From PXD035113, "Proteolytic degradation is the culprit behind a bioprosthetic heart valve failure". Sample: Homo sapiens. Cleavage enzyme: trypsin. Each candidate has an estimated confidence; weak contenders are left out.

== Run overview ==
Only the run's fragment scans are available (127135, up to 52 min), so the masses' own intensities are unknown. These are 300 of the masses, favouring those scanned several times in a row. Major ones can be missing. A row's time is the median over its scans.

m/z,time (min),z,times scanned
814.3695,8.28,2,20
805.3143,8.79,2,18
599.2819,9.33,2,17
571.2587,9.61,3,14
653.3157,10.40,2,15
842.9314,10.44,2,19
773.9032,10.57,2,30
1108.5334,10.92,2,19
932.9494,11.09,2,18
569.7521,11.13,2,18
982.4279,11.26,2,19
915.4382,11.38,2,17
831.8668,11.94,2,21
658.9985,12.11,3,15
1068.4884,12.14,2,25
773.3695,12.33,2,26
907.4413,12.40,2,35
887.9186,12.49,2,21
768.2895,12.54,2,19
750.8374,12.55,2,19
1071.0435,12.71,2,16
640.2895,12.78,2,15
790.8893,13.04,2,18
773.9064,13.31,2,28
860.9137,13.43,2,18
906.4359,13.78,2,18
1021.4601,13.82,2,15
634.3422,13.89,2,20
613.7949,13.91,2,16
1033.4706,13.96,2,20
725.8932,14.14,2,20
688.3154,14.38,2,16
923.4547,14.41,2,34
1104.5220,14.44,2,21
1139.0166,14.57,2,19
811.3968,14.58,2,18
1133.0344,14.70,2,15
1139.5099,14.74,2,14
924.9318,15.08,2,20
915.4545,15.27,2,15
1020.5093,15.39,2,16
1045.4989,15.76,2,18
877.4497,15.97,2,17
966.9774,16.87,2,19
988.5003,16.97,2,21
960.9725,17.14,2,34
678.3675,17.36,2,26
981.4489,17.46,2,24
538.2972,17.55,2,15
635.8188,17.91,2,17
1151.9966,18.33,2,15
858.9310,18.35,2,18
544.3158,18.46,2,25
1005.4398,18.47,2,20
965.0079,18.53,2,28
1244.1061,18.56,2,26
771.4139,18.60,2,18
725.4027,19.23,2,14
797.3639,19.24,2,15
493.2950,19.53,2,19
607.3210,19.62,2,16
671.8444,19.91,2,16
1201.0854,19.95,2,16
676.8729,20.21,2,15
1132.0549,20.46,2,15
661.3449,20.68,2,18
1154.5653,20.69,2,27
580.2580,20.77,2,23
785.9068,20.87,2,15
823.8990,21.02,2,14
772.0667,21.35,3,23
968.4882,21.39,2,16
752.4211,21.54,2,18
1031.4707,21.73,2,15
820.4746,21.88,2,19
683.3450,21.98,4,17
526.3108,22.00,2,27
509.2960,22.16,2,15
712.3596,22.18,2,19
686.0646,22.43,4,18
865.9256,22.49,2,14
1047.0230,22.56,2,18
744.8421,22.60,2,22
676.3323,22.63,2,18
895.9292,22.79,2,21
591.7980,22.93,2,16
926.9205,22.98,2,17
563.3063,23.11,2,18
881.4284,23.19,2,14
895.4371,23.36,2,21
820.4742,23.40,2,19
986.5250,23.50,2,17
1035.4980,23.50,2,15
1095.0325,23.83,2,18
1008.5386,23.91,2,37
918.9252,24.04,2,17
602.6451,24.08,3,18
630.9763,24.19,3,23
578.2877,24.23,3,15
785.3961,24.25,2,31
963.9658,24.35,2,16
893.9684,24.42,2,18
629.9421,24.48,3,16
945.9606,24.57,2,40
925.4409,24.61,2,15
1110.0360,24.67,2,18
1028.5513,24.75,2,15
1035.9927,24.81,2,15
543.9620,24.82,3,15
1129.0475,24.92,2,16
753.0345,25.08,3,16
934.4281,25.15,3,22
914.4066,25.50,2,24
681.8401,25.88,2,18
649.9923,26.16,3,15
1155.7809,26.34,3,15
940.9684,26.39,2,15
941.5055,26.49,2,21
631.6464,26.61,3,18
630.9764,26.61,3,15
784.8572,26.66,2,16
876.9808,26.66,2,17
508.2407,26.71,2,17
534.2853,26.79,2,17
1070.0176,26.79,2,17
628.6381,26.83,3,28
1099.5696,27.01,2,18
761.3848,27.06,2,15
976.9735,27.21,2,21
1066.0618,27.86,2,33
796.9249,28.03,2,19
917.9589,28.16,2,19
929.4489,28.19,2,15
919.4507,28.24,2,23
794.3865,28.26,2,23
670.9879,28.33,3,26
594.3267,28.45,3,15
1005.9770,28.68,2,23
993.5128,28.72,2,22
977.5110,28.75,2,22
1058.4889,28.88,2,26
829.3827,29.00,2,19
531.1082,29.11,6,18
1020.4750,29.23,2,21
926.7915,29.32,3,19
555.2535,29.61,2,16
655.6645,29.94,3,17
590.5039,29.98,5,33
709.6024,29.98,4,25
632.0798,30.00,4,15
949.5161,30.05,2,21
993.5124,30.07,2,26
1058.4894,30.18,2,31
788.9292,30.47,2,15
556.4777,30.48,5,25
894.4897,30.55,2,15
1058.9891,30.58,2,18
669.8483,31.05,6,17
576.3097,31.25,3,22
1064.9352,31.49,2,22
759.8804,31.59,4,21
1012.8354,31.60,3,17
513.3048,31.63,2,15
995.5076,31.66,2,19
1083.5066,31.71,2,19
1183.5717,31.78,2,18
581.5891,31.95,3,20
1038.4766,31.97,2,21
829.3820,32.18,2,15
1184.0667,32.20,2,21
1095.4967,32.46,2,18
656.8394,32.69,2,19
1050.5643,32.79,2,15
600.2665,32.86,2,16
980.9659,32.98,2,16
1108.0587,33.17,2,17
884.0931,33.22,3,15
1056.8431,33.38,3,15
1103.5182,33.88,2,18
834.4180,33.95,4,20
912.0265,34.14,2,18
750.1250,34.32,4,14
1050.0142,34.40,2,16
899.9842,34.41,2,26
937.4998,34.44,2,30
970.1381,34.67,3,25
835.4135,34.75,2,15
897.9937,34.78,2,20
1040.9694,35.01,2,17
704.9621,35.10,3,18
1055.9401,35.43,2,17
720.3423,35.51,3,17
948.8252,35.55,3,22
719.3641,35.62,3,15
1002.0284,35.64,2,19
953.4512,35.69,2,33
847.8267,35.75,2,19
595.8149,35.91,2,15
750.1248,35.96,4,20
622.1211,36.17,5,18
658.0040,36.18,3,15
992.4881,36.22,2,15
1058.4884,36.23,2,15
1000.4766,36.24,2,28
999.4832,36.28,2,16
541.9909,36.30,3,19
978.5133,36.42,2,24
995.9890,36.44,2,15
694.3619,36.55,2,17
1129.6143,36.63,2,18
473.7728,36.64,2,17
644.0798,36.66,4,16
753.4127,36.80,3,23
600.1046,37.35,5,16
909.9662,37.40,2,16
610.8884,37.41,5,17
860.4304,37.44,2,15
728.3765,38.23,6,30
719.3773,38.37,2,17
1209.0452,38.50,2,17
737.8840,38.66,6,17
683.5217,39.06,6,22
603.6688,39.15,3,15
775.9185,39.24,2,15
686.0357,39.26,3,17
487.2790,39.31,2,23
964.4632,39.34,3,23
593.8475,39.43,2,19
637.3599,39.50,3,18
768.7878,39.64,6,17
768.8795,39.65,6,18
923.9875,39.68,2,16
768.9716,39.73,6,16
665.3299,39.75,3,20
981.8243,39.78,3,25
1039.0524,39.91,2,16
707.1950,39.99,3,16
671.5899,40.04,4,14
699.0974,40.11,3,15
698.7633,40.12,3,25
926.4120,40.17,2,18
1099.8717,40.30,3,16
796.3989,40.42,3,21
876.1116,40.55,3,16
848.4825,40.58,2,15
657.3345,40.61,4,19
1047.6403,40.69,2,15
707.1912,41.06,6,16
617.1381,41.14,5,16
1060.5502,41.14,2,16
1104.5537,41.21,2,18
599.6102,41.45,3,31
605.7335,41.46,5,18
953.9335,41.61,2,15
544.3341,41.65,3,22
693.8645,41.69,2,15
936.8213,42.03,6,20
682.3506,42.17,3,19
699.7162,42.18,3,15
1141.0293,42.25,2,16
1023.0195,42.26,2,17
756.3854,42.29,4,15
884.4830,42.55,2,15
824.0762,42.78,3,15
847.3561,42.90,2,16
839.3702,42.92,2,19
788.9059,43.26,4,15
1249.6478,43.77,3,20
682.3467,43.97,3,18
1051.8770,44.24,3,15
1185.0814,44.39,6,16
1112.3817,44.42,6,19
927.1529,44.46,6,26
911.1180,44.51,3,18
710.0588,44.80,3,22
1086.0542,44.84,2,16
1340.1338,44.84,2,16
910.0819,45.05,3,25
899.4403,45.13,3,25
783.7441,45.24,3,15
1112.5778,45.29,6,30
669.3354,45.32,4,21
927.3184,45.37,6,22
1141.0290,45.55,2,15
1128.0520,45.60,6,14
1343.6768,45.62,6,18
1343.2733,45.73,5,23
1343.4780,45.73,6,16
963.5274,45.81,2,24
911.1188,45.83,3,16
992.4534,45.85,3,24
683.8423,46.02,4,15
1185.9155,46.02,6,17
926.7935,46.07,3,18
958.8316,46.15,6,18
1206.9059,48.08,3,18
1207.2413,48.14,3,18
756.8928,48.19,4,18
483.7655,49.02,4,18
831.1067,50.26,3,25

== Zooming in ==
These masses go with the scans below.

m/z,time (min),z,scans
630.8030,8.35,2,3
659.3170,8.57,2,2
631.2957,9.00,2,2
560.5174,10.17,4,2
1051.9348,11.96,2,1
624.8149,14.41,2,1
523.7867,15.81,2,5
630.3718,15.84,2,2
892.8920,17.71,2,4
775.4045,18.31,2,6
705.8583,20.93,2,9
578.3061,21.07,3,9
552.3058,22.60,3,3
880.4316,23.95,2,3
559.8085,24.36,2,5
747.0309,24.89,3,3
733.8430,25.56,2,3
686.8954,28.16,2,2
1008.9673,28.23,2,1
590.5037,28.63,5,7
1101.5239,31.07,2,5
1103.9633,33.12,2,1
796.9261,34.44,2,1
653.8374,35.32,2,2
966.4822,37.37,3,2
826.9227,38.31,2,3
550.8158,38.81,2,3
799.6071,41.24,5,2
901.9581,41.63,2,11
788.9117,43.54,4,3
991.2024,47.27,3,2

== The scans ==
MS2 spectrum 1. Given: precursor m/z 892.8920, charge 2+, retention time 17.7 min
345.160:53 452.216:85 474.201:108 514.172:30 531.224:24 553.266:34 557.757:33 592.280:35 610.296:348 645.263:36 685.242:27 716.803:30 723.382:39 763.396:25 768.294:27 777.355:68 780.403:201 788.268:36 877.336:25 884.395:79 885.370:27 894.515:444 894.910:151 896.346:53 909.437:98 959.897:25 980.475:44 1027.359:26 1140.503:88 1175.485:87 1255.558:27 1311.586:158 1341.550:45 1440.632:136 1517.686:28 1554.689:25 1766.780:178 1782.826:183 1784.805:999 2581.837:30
Assignments:
m/z 553.266: y4
m/z 610.296: y5 +G
m/z 723.382: y6 +L
m/z 780.403: y7 +G
m/z 909.437: y8 +E
m/z 980.475: y9 +A
m/z 1140.503: y10 +C[+57.0215]
m/z 1311.586: y12 +GN
m/z 1440.632: y13 +E
m/z 777.355: y14++ +L
m/z 345.160: b3 +AC[+57.0215]L
m/z 474.201: b4 +E
m/z 531.224: b5 +G
m/z 645.263: b6 +N
m/z 1175.485: b11
m/z 592.280: y5-H2O
m/z 788.268: b7-NH3
Match: AC[+57.0215]LEGNC[+57.0215]AEGLGTNYR (confidence 99%)

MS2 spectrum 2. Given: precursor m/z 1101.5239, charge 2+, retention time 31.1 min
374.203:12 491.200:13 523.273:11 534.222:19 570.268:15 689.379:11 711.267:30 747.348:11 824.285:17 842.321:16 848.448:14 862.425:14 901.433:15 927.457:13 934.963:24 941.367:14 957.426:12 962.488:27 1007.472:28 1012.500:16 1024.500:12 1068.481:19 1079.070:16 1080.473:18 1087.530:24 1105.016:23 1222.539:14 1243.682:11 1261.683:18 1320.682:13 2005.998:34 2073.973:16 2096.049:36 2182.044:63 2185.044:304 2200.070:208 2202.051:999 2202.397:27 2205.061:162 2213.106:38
Assignments:
m/z 711.267: y7
m/z 941.367: y9 +VM
m/z 1007.472: y19++
m/z 374.203: b4
m/z 848.448: b8
m/z 962.488: b9 +N
m/z 1261.683: b12 +VSL
m/z 1012.500: b20++
m/z 824.285: y8-H2O
m/z 1222.539: y12-H2O
m/z 1243.682: b12-H2O
m/z 2005.998: b20-H2O
Match: STGKPTLYNVSLVMSDTAGTC[+57.0215] (confidence 90%)

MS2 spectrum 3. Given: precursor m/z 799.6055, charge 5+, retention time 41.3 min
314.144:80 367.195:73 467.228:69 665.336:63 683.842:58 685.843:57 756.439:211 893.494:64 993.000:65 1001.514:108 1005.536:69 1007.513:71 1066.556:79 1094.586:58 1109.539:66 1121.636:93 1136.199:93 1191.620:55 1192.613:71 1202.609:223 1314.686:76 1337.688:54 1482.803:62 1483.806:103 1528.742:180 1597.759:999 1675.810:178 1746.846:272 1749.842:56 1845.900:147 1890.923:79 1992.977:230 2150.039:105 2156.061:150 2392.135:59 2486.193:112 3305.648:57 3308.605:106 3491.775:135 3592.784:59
Assignments:
m/z 756.439: y7
m/z 893.494: y8 +H
m/z 1202.609: y11 +HGD
m/z 1528.742: y13 +YY
m/z 1675.810: y14 +F
m/z 1746.846: y15 +A
m/z 1845.900: y16 +V
m/z 1992.977: y17 +F
m/z 2156.061: y18 +Y
m/z 1001.514: b18++
Match: TLTSVSVFVDHHLAPSFYFVAFYYHGDHPVANSLR (confidence 90%)

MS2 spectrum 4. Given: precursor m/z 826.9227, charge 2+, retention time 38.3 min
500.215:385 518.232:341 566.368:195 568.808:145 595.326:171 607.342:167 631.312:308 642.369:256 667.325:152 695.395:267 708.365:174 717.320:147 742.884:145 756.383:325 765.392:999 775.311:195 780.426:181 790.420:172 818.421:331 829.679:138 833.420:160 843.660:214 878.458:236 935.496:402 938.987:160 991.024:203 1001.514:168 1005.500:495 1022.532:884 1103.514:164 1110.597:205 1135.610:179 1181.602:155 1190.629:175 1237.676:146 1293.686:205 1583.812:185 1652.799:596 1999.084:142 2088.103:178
Assignments:
m/z 708.365: y6
m/z 765.392: y7 +G
m/z 878.458: y8 +I
m/z 935.496: y9 +G
m/z 1022.532: y10 +S
m/z 1135.610: y11 +L
m/z 1293.686: y13 +GT
m/z 518.232: b5
m/z 631.312: b6 +L
m/z 1005.500: y10-NH3
m/z 500.215: b5-H2O
m/z 818.421: p-NH3++
Match: MDLGTLSGIGTLDGFR (confidence 90%)

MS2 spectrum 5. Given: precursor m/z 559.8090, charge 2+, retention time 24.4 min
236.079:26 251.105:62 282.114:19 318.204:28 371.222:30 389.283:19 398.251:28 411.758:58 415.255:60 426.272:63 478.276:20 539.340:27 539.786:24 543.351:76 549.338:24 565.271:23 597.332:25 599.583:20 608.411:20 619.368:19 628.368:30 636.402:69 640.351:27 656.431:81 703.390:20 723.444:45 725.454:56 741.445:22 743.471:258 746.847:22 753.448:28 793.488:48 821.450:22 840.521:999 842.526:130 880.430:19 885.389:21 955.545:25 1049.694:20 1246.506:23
Assignments:
m/z 318.204: y3 +LSV
m/z 415.255: y4 +P
m/z 543.351: y5 +K
m/z 656.431: y6 +L
m/z 743.471: y7 +S
m/z 840.521: y8 +P
m/z 955.545: y9 +D
m/z 478.276: y9++
m/z 725.454: y7-H2O
m/z 411.758: y8-H2O++
m/z 251.105: a2
m/z 426.272: PSLK internal
Match: YDPSLKPLSV (confidence 99%)

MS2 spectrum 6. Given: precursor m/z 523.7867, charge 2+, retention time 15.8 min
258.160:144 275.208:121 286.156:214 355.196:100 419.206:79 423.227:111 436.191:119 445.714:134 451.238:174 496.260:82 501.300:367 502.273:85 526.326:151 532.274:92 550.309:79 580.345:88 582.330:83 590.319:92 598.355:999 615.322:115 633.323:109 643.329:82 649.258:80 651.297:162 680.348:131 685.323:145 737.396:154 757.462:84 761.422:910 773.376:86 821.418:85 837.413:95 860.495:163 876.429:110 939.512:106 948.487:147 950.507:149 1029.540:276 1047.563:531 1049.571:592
Assignments:
m/z 275.208: y2 +KK
m/z 501.300: y4 +PE
m/z 598.355: y5 +P
m/z 761.422: y6 +Y
m/z 860.495: y7 +V
m/z 286.156: b2 +WV
m/z 643.329: b5 +YPP
m/z 580.345: y5-H2O
m/z 258.160: a2
m/z 355.196: PEK internal
Match: WVYPPEKK (confidence 99%)

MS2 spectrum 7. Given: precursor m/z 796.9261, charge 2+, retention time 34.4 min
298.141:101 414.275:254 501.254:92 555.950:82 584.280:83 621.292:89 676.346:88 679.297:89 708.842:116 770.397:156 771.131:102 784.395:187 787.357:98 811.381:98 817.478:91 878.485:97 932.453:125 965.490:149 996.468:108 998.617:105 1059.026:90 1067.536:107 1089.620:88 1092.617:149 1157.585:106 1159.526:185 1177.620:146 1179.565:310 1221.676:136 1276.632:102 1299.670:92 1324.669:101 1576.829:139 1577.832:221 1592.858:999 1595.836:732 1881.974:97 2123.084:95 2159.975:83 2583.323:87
Assignments:
m/z 414.275: y4
m/z 878.485: y8
m/z 1092.617: y10 +TL
m/z 1221.676: y11 +E
m/z 501.254: b3 +[+57.0215]-WKE
m/z 1179.565: b9
m/z 1276.632: b10 +P
m/z 584.280: b4-H2O
m/z 932.453: b7-NH3
m/z 1592.858: p
Match: [+57.0215]-WKETLFSVMPGLK (confidence 35%); alternatively WK[+57.0215]ETLFSVMPGLK (confidence 5%)

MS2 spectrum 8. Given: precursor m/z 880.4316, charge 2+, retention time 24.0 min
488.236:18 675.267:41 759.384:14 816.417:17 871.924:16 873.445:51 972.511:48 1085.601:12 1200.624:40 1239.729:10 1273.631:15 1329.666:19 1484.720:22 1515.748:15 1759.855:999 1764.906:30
Assignments:
m/z 488.236: y4
m/z 816.417: y7 +TAR
m/z 873.445: y8 +G
m/z 972.511: y9 +V
m/z 1085.601: y10 +I
m/z 1200.624: y11 +D
m/z 1329.666: y12 +E
m/z 675.267: b6
m/z 1484.720: b14
m/z 871.924: p-NH3++
m/z 1759.855: p
Match: MLDAEDIVGTARPDEK (confidence 99%)

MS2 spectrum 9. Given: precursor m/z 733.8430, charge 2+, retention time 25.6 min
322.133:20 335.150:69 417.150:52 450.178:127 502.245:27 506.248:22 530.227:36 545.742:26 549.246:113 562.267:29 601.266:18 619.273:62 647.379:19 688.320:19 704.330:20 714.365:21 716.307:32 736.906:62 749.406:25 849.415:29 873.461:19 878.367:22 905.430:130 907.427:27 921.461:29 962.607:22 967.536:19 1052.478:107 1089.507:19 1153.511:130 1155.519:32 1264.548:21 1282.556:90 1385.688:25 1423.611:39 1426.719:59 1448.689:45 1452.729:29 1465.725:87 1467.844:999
Assignments:
m/z 335.150: y2 +C[+57.0215]R
m/z 450.178: y3 +D
m/z 549.246: y4 +V
m/z 905.430: y7 +GLW
m/z 1052.478: y8 +M[+15.9949]
m/z 1153.511: y9 +T
m/z 1282.556: y10 +E
m/z 619.273: b6
m/z 1264.548: y10-H2O
m/z 601.266: b6-H2O
Match: ALETM[+15.9949]GLWVDC[+57.0215]R (confidence 99%)

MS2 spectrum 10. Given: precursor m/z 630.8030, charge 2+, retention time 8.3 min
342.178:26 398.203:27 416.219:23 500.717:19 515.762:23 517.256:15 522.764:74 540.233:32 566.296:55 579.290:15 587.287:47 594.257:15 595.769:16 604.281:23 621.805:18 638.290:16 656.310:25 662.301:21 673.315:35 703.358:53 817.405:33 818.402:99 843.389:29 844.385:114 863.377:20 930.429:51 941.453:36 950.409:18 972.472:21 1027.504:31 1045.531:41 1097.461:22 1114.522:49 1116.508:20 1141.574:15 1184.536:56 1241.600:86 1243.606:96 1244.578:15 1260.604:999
Assignments:
m/z 566.296: y5
m/z 703.358: y6 +H
m/z 817.405: y7 +N
m/z 522.764: y9++ +NI
m/z 587.287: y10++ +E
m/z 1027.504: y9-NH3
m/z 540.233: b5-H2O
m/z 950.409: b9-NH3
m/z 1097.461: b10-NH3
m/z 621.805: p-H2O++
m/z 1260.604: p
Match: SENINHNSAFK (confidence 99%)

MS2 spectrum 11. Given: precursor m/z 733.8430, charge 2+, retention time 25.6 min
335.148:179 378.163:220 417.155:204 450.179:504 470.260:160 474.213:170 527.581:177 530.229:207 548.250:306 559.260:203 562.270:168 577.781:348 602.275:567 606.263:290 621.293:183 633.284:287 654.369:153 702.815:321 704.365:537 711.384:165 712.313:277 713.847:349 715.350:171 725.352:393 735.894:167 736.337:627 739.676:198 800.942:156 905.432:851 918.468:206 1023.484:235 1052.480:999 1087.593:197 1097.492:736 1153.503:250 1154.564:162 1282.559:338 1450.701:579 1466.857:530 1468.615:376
Same precursor as scan 9 and at about the same time. The peaks in common include that scan's y2, y3, y7, y8, y9 and y10.
Assignments:
m/z 335.148: y2 +C[+57.0215]R
m/z 450.179: y3 +D
m/z 905.432: y7
m/z 1052.480: y8 +M[+15.9949]
m/z 1153.503: y9 +T
m/z 1282.559: y10 +E
Match: ALETM[+15.9949]GLWVDC[+57.0215]R (confidence 99%)

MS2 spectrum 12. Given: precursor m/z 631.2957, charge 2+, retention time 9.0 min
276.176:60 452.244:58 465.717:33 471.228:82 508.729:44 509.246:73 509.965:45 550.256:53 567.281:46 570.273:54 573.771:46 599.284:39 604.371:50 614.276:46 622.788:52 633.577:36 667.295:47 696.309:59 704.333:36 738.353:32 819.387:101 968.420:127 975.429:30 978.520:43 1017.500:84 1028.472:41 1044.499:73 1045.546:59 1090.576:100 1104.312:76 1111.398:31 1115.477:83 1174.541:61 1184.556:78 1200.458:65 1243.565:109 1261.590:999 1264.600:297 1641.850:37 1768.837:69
Assignments:
m/z 452.244: y4
m/z 567.281: y5 +N[+0.9840]
m/z 704.333: y6 +H
m/z 1174.541: y10
m/z 968.420: b9
m/z 1115.477: b10 +F
m/z 550.256: y5-NH3
m/z 1028.472: y9-NH3
m/z 622.788: p-NH3++
Match: SENINHN[+0.9840]SAFK (confidence 98%)

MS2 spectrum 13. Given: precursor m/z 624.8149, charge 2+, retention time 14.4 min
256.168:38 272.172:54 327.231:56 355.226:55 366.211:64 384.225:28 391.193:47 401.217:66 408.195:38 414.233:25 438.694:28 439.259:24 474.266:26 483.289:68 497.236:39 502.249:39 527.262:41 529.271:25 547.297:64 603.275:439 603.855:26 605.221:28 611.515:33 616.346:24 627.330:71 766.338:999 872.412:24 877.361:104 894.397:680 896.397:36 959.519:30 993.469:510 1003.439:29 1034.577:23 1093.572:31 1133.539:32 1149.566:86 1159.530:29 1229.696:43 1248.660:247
Assignments: none made
Match: no reliable match

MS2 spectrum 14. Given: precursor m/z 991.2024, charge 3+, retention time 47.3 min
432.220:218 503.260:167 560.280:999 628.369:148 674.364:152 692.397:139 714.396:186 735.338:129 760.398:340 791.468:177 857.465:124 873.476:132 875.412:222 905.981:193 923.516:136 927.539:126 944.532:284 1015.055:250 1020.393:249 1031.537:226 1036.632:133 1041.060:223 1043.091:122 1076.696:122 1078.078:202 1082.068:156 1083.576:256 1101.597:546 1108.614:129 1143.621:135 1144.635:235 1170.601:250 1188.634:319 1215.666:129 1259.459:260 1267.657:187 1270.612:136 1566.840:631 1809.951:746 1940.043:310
Assignments:
m/z 432.220: y3 +EQR
m/z 503.260: y4 +A
m/z 560.280: y5 +G
m/z 760.398: y7 +SL
m/z 873.476: y8 +L
m/z 944.532: y9 +A
m/z 1031.537: y10 +S
m/z 1144.635: y11 +L
m/z 1215.666: y12 +A
m/z 875.412: b9
m/z 1101.597: b11 +LL
m/z 1188.634: b12 +S
m/z 1083.576: b11-H2O
m/z 1170.601: b12-H2O
m/z 1267.657: b13-H2O
m/z 1566.840: b16-H2O
m/z 1809.951: b19-H2O
Match: SSTSPTTNVLLSPLSVATALSALSLGAEQR (confidence 90%)

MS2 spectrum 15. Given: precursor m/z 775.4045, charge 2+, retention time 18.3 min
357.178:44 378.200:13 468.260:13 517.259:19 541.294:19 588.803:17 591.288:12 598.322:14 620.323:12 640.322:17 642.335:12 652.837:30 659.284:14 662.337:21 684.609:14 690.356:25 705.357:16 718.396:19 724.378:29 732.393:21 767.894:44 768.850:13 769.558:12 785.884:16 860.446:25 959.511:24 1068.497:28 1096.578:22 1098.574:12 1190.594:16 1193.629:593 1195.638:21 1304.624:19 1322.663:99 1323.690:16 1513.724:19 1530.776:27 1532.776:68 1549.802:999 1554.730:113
Assignments:
m/z 732.393: y6
m/z 860.446: y7 +Q
m/z 959.511: y8 +V
m/z 1096.578: y9 +H
m/z 1193.629: y10 +P
m/z 1322.663: y11 +E
m/z 357.178: b3 +NLE
m/z 591.288: b5 +PH
m/z 690.356: b6 +V
m/z 588.803: y10-NH3++
m/z 652.837: y11-H2O++
m/z 1549.802: p
Match: NLEPHVQEIEVSR (confidence 99%)

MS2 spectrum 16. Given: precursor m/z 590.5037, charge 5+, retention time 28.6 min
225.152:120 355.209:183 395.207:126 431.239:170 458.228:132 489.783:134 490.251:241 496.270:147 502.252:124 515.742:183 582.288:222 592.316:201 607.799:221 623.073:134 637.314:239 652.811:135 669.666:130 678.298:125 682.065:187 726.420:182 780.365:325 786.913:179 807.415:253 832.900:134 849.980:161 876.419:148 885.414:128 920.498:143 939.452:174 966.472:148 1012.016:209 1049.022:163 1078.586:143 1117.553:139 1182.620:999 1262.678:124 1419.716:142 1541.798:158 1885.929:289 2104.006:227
Assignments: none made
Match: not identified

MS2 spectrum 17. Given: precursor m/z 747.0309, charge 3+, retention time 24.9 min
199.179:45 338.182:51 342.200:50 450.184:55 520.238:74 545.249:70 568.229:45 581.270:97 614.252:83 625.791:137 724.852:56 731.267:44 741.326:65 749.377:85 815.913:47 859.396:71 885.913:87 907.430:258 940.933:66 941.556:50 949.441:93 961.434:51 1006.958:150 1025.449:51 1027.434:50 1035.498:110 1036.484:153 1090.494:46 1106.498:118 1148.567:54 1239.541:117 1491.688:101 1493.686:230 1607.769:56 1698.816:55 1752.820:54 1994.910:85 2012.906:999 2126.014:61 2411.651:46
Assignments:
m/z 338.182: y2 +YR
m/z 581.270: y5 +GGE
m/z 907.430: y9
m/z 1035.498: y10 +Q
m/z 1148.567: y11 +L
m/z 724.852: y13++ +HY
m/z 949.441: y17++
m/z 2012.906: y18 +D
m/z 1006.958: y18++
m/z 2126.014: y19 +I
m/z 342.200: b3 +LID
m/z 1752.820: y16-NH3
m/z 940.933: y17-NH3++
m/z 1994.910: y18-H2O
m/z 1698.816: b16-NH3
m/z 199.179: a2
m/z 520.238: IDQY internal
Match: LIDQYGTHYLQS[-18.0106]GSLGGEYR (confidence 20%); alternatively LIDQYGTHYLQSGS[-18.0106]LGGEYR (confidence 20%)

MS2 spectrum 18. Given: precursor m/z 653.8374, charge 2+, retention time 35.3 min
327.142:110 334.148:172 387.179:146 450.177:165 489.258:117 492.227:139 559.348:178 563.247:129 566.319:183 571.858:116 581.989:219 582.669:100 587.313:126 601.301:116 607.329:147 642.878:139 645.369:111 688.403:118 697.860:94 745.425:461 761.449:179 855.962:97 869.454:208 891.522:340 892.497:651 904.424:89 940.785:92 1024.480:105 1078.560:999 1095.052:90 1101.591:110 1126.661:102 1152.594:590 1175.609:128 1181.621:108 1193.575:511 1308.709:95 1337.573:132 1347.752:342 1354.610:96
Assignments:
m/z 559.348: y5
m/z 745.425: y6 +W
m/z 892.497: y7 +F
m/z 1078.560: y9 +GE
m/z 1193.575: y10 +D
Match: LDGEFWLGLEK (confidence 99%)

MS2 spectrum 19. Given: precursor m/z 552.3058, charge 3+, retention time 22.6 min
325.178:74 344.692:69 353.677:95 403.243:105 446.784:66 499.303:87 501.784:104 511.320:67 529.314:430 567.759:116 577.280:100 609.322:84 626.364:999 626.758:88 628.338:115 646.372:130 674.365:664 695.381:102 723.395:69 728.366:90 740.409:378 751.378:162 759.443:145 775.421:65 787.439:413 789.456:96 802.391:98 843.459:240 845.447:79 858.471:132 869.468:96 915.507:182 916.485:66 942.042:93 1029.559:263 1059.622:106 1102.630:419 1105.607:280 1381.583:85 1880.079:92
Assignments:
m/z 529.314: y5
m/z 626.364: y6 +P
m/z 740.409: y7 +N
m/z 674.365: b6
m/z 915.507: b8 +LQ
m/z 1029.559: b9 +N
m/z 646.372: a6
Match: ALRDFALQNPSAVPR (confidence 90%)

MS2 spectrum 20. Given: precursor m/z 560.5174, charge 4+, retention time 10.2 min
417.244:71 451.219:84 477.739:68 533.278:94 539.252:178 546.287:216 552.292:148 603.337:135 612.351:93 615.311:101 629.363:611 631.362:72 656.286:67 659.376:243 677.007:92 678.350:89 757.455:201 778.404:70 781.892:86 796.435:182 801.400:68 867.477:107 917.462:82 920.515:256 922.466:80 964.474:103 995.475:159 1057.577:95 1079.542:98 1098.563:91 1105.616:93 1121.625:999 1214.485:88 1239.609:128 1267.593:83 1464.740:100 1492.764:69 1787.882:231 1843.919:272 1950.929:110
Assignments:
m/z 417.244: y3 +ELR
m/z 546.287: y4 +E
m/z 659.376: y5 +I
m/z 796.435: y6 +H
m/z 867.477: y7 +A
m/z 781.892: y13++
m/z 1843.919: y16 +GHS
m/z 922.466: y16++
m/z 615.311: y16+++
Match: FTM[+15.9949]GHSAHEETKAHIEELR (confidence 90%)

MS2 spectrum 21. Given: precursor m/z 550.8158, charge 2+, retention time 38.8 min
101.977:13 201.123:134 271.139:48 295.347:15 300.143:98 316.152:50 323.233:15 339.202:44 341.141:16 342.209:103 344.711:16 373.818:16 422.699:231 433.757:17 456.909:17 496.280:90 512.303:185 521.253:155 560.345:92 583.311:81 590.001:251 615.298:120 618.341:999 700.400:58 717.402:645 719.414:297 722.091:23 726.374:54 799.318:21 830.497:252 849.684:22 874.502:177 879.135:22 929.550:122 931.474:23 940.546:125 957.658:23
Assignments:
m/z 618.341: y5
m/z 717.402: y6 +V
m/z 830.497: y7 +L
m/z 929.550: y8 +V
m/z 271.139: b3 +GNV
m/z 342.209: y3-NH3
Match: GNVLVC[+57.0215]VLAR (confidence 70%)

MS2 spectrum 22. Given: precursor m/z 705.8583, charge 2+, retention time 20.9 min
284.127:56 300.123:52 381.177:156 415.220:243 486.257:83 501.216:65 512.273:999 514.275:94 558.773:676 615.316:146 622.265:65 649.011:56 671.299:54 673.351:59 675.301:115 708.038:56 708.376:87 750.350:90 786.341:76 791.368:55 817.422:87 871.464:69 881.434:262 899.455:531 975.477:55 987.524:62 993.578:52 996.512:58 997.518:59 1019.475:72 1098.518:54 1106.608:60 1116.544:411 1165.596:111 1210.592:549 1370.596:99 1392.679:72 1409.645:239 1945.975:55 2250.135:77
Assignments:
m/z 415.220: y4
m/z 512.273: y5 +P
m/z 997.518: y9
m/z 899.455: b8
m/z 996.512: b9 +P
m/z 881.434: b8-H2O
m/z 284.127: PAD internal
m/z 381.177: PPAD internal
m/z 486.257: KEDI internal
Match: EGVQKEDIPPADL (confidence 70%)

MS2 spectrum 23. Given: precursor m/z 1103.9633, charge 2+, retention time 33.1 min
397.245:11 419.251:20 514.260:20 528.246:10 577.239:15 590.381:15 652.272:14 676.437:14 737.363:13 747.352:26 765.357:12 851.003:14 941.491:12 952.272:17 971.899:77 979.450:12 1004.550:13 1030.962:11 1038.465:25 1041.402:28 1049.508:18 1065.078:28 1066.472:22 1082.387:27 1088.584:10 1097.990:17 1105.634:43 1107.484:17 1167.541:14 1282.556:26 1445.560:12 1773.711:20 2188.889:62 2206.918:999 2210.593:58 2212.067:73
Assignments:
m/z 419.251: y3 +MLR
m/z 1038.465: y9
m/z 1282.556: y11 +DE
m/z 971.899: y17++
m/z 652.272: b6
m/z 765.357: b7 +I
m/z 577.239: b5-H2O
m/z 747.352: b7-H2O
m/z 737.363: a7
m/z 2206.918: p
Match: TYGLC[+57.0215]GIC[+57.0215]DEN[+0.9840]GANDFMLR (confidence 55%); alternatively TYGLC[+57.0215]GIC[+57.0215]DENGAN[+0.9840]DFMLR (confidence 15%)

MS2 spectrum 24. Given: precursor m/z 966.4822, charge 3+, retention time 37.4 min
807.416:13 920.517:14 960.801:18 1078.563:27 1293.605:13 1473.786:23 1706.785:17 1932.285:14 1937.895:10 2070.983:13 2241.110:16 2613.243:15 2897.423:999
Assignments:
m/z 807.416: y7
m/z 1078.563: y10 +SAL
m/z 1473.786: y14
m/z 2070.983: y19
m/z 2241.110: y21 +VA
m/z 1293.605: b13
m/z 1706.785: b17
m/z 960.801: p-NH3+++
m/z 2897.423: p
Match: ADALTNAVAHVDDMPNALSALSDLHAHK (confidence 90%)

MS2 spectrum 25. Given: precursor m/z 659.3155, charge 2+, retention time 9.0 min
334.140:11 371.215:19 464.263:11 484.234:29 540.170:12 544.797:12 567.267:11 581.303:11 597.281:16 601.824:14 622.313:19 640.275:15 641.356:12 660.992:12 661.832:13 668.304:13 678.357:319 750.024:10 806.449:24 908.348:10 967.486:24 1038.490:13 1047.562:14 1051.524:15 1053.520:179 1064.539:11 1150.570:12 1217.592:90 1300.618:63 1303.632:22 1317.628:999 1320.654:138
Assignments:
m/z 581.303: y5
m/z 678.357: y6 +P
m/z 806.449: y7 +K
m/z 1053.520: y9 +SC[+57.0215]
m/z 640.275: b5
m/z 334.140: b3-H2O
m/z 1317.628: p
Match: TYSC[+57.0215]KPGYVSR (confidence 85%)

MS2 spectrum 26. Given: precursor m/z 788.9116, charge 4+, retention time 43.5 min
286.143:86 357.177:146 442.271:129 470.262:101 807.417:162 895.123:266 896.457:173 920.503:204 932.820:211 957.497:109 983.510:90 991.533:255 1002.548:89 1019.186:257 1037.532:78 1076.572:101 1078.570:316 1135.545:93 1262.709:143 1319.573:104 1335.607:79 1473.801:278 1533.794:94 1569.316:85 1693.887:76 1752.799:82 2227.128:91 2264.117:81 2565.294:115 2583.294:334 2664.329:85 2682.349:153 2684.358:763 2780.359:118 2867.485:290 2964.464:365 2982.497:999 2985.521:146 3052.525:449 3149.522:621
Assignments: none made
Match: no peptide assigned

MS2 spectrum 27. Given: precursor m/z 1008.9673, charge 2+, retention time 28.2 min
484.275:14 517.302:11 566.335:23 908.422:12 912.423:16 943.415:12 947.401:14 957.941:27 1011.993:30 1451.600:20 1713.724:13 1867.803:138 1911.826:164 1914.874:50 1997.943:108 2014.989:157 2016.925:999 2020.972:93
Assignments:
m/z 566.335: y5
m/z 1451.600: b12
m/z 943.415: b16++
m/z 1867.803: b16-H2O
m/z 2016.925: p
Match: SC[+57.0215]RPNDVTC[+57.0215]VFDPVHTI (confidence 60%)

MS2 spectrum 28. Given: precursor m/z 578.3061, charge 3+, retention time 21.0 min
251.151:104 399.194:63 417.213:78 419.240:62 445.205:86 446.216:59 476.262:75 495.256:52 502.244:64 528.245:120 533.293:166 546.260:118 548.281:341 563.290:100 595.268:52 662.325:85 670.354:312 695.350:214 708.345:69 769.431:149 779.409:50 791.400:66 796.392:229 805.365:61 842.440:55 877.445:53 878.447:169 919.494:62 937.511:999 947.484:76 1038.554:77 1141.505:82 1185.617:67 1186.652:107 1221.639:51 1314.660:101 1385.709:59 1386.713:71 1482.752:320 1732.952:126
Assignments: none made
Match: no reliable match

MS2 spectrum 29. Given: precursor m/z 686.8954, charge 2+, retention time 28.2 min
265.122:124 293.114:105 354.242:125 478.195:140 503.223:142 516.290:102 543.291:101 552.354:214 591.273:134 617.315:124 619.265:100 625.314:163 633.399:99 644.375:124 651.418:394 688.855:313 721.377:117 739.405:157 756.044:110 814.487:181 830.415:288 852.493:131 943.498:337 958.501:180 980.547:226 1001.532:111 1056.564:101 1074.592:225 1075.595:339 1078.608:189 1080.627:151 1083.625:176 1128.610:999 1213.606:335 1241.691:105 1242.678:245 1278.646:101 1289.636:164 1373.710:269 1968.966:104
Assignments:
m/z 1074.592: y10
m/z 552.354: b6
m/z 651.418: b7 +V
m/z 814.487: b8 +Y
m/z 1128.610: b11 +EGQ
m/z 1241.691: b12 +L
m/z 1056.564: y10-H2O
m/z 478.195: YEGQ internal
Match: GLKPGVVYEGQLI (confidence 99%)

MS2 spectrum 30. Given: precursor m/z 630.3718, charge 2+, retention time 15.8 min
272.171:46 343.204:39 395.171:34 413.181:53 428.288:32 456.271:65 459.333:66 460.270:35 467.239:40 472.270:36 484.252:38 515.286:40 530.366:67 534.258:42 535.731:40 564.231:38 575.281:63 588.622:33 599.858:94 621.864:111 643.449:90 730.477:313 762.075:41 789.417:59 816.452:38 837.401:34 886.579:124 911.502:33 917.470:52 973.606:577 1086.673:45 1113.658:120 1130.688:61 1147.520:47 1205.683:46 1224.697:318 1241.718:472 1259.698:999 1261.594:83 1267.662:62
Assignments:
m/z 459.333: y4
m/z 530.366: y5 +A
m/z 643.449: y6 +L
m/z 730.477: y7 +S
m/z 886.579: y9 +GV
m/z 973.606: y10 +S
m/z 1130.688: y11 +R[+0.9840]
m/z 1113.658: y11-NH3
m/z 413.181: b4-H2O
m/z 621.864: p-NH3++
Match: ER[+0.9840]SGVSLAALKK (confidence 90%)

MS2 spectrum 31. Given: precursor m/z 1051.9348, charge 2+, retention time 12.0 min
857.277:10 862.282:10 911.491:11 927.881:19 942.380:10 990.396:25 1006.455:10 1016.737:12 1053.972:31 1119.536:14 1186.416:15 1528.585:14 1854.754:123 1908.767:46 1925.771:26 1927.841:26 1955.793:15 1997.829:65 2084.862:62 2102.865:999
Assignments:
m/z 1854.754: y16
m/z 927.881: y16++
m/z 1955.793: y17 +T
m/z 1119.536: b10
m/z 1997.829: b17
m/z 1908.767: b16-H2O
m/z 2102.865: p
Match: FTPTETNKAEQC[+57.0215]C[+57.0215]EETAS (confidence 60%)

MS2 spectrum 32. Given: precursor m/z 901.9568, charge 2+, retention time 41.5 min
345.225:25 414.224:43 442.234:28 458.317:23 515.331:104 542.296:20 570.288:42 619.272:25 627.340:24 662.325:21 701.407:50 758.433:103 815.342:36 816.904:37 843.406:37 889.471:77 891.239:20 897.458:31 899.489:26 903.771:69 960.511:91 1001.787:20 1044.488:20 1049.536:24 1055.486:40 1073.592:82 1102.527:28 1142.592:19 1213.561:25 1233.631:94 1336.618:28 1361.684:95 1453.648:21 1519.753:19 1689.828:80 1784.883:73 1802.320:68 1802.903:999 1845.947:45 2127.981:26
Assignments:
m/z 345.225: y3 +LGR
m/z 458.317: y4 +L
m/z 515.331: y5 +G
m/z 701.407: y6 +W
m/z 758.433: y7 +G
m/z 889.471: y8 +M
m/z 960.511: y9 +A
m/z 1073.592: y10 +L
m/z 1233.631: y11 +C[+57.0215]
m/z 1361.684: y12 +Q
m/z 816.904: y15++ +N[+0.9840]GV
m/z 1689.828: y16 +G
m/z 442.234: b5
m/z 570.288: b6 +Q
m/z 843.406: b8 +C[+57.0215]L
m/z 542.296: a6
m/z 1802.903: p
Match: LGN[+0.9840]GVQC[+57.0215]LAMGWGLLGR (confidence 95%)

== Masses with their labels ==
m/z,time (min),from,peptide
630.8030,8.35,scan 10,SENINHNSAFK
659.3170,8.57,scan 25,TYSC[+57.0215]KPGYVSR
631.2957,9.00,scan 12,SENINHN[+0.9840]SAFK
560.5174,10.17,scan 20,FTM[+15.9949]GHSAHEETKAHIEELR
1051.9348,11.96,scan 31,FTPTETNKAEQC[+57.0215]C[+57.0215]EETAS (uncertain)
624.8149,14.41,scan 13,unlabelled
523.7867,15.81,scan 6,WVYPPEKK
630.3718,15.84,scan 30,ER[+0.9840]SGVSLAALKK
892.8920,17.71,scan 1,AC[+57.0215]LEGNC[+57.0215]AEGLGTNYR
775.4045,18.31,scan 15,NLEPHVQEIEVSR
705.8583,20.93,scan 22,EGVQKEDIPPADL (uncertain)
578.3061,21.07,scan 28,unlabelled
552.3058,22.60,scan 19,ALRDFALQNPSAVPR
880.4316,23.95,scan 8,MLDAEDIVGTARPDEK
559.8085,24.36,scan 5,YDPSLKPLSV
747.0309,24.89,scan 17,LIDQYGTHYLQS[-18.0106]GSLGGEYR (only a guess)
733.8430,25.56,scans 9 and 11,ALETM[+15.9949]GLWVDC[+57.0215]R
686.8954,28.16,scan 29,GLKPGVVYEGQLI
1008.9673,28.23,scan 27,SC[+57.0215]RPNDVTC[+57.0215]VFDPVHTI (uncertain)
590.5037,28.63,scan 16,unlabelled
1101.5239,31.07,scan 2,STGKPTLYNVSLVMSDTAGTC[+57.0215]
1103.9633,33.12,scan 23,TYGLC[+57.0215]GIC[+57.0215]DEN[+0.9840]GANDFMLR (uncertain)
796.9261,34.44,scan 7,[+57.0215]-WKETLFSVMPGLK (only a guess)
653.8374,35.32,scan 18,LDGEFWLGLEK
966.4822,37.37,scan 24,ADALTNAVAHVDDMPNALSALSDLHAHK
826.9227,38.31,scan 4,MDLGTLSGIGTLDGFR
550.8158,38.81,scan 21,GNVLVC[+57.0215]VLAR (uncertain)
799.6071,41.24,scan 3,TLTSVSVFVDHHLAPSFYFVAFYYHGDHPVANSLR
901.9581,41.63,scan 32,LGN[+0.9840]GVQC[+57.0215]LAMGWGLLGR
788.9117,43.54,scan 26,unlabelled
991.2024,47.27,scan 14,SSTSPTTNVLLSPLSVATALSALSLGAEQR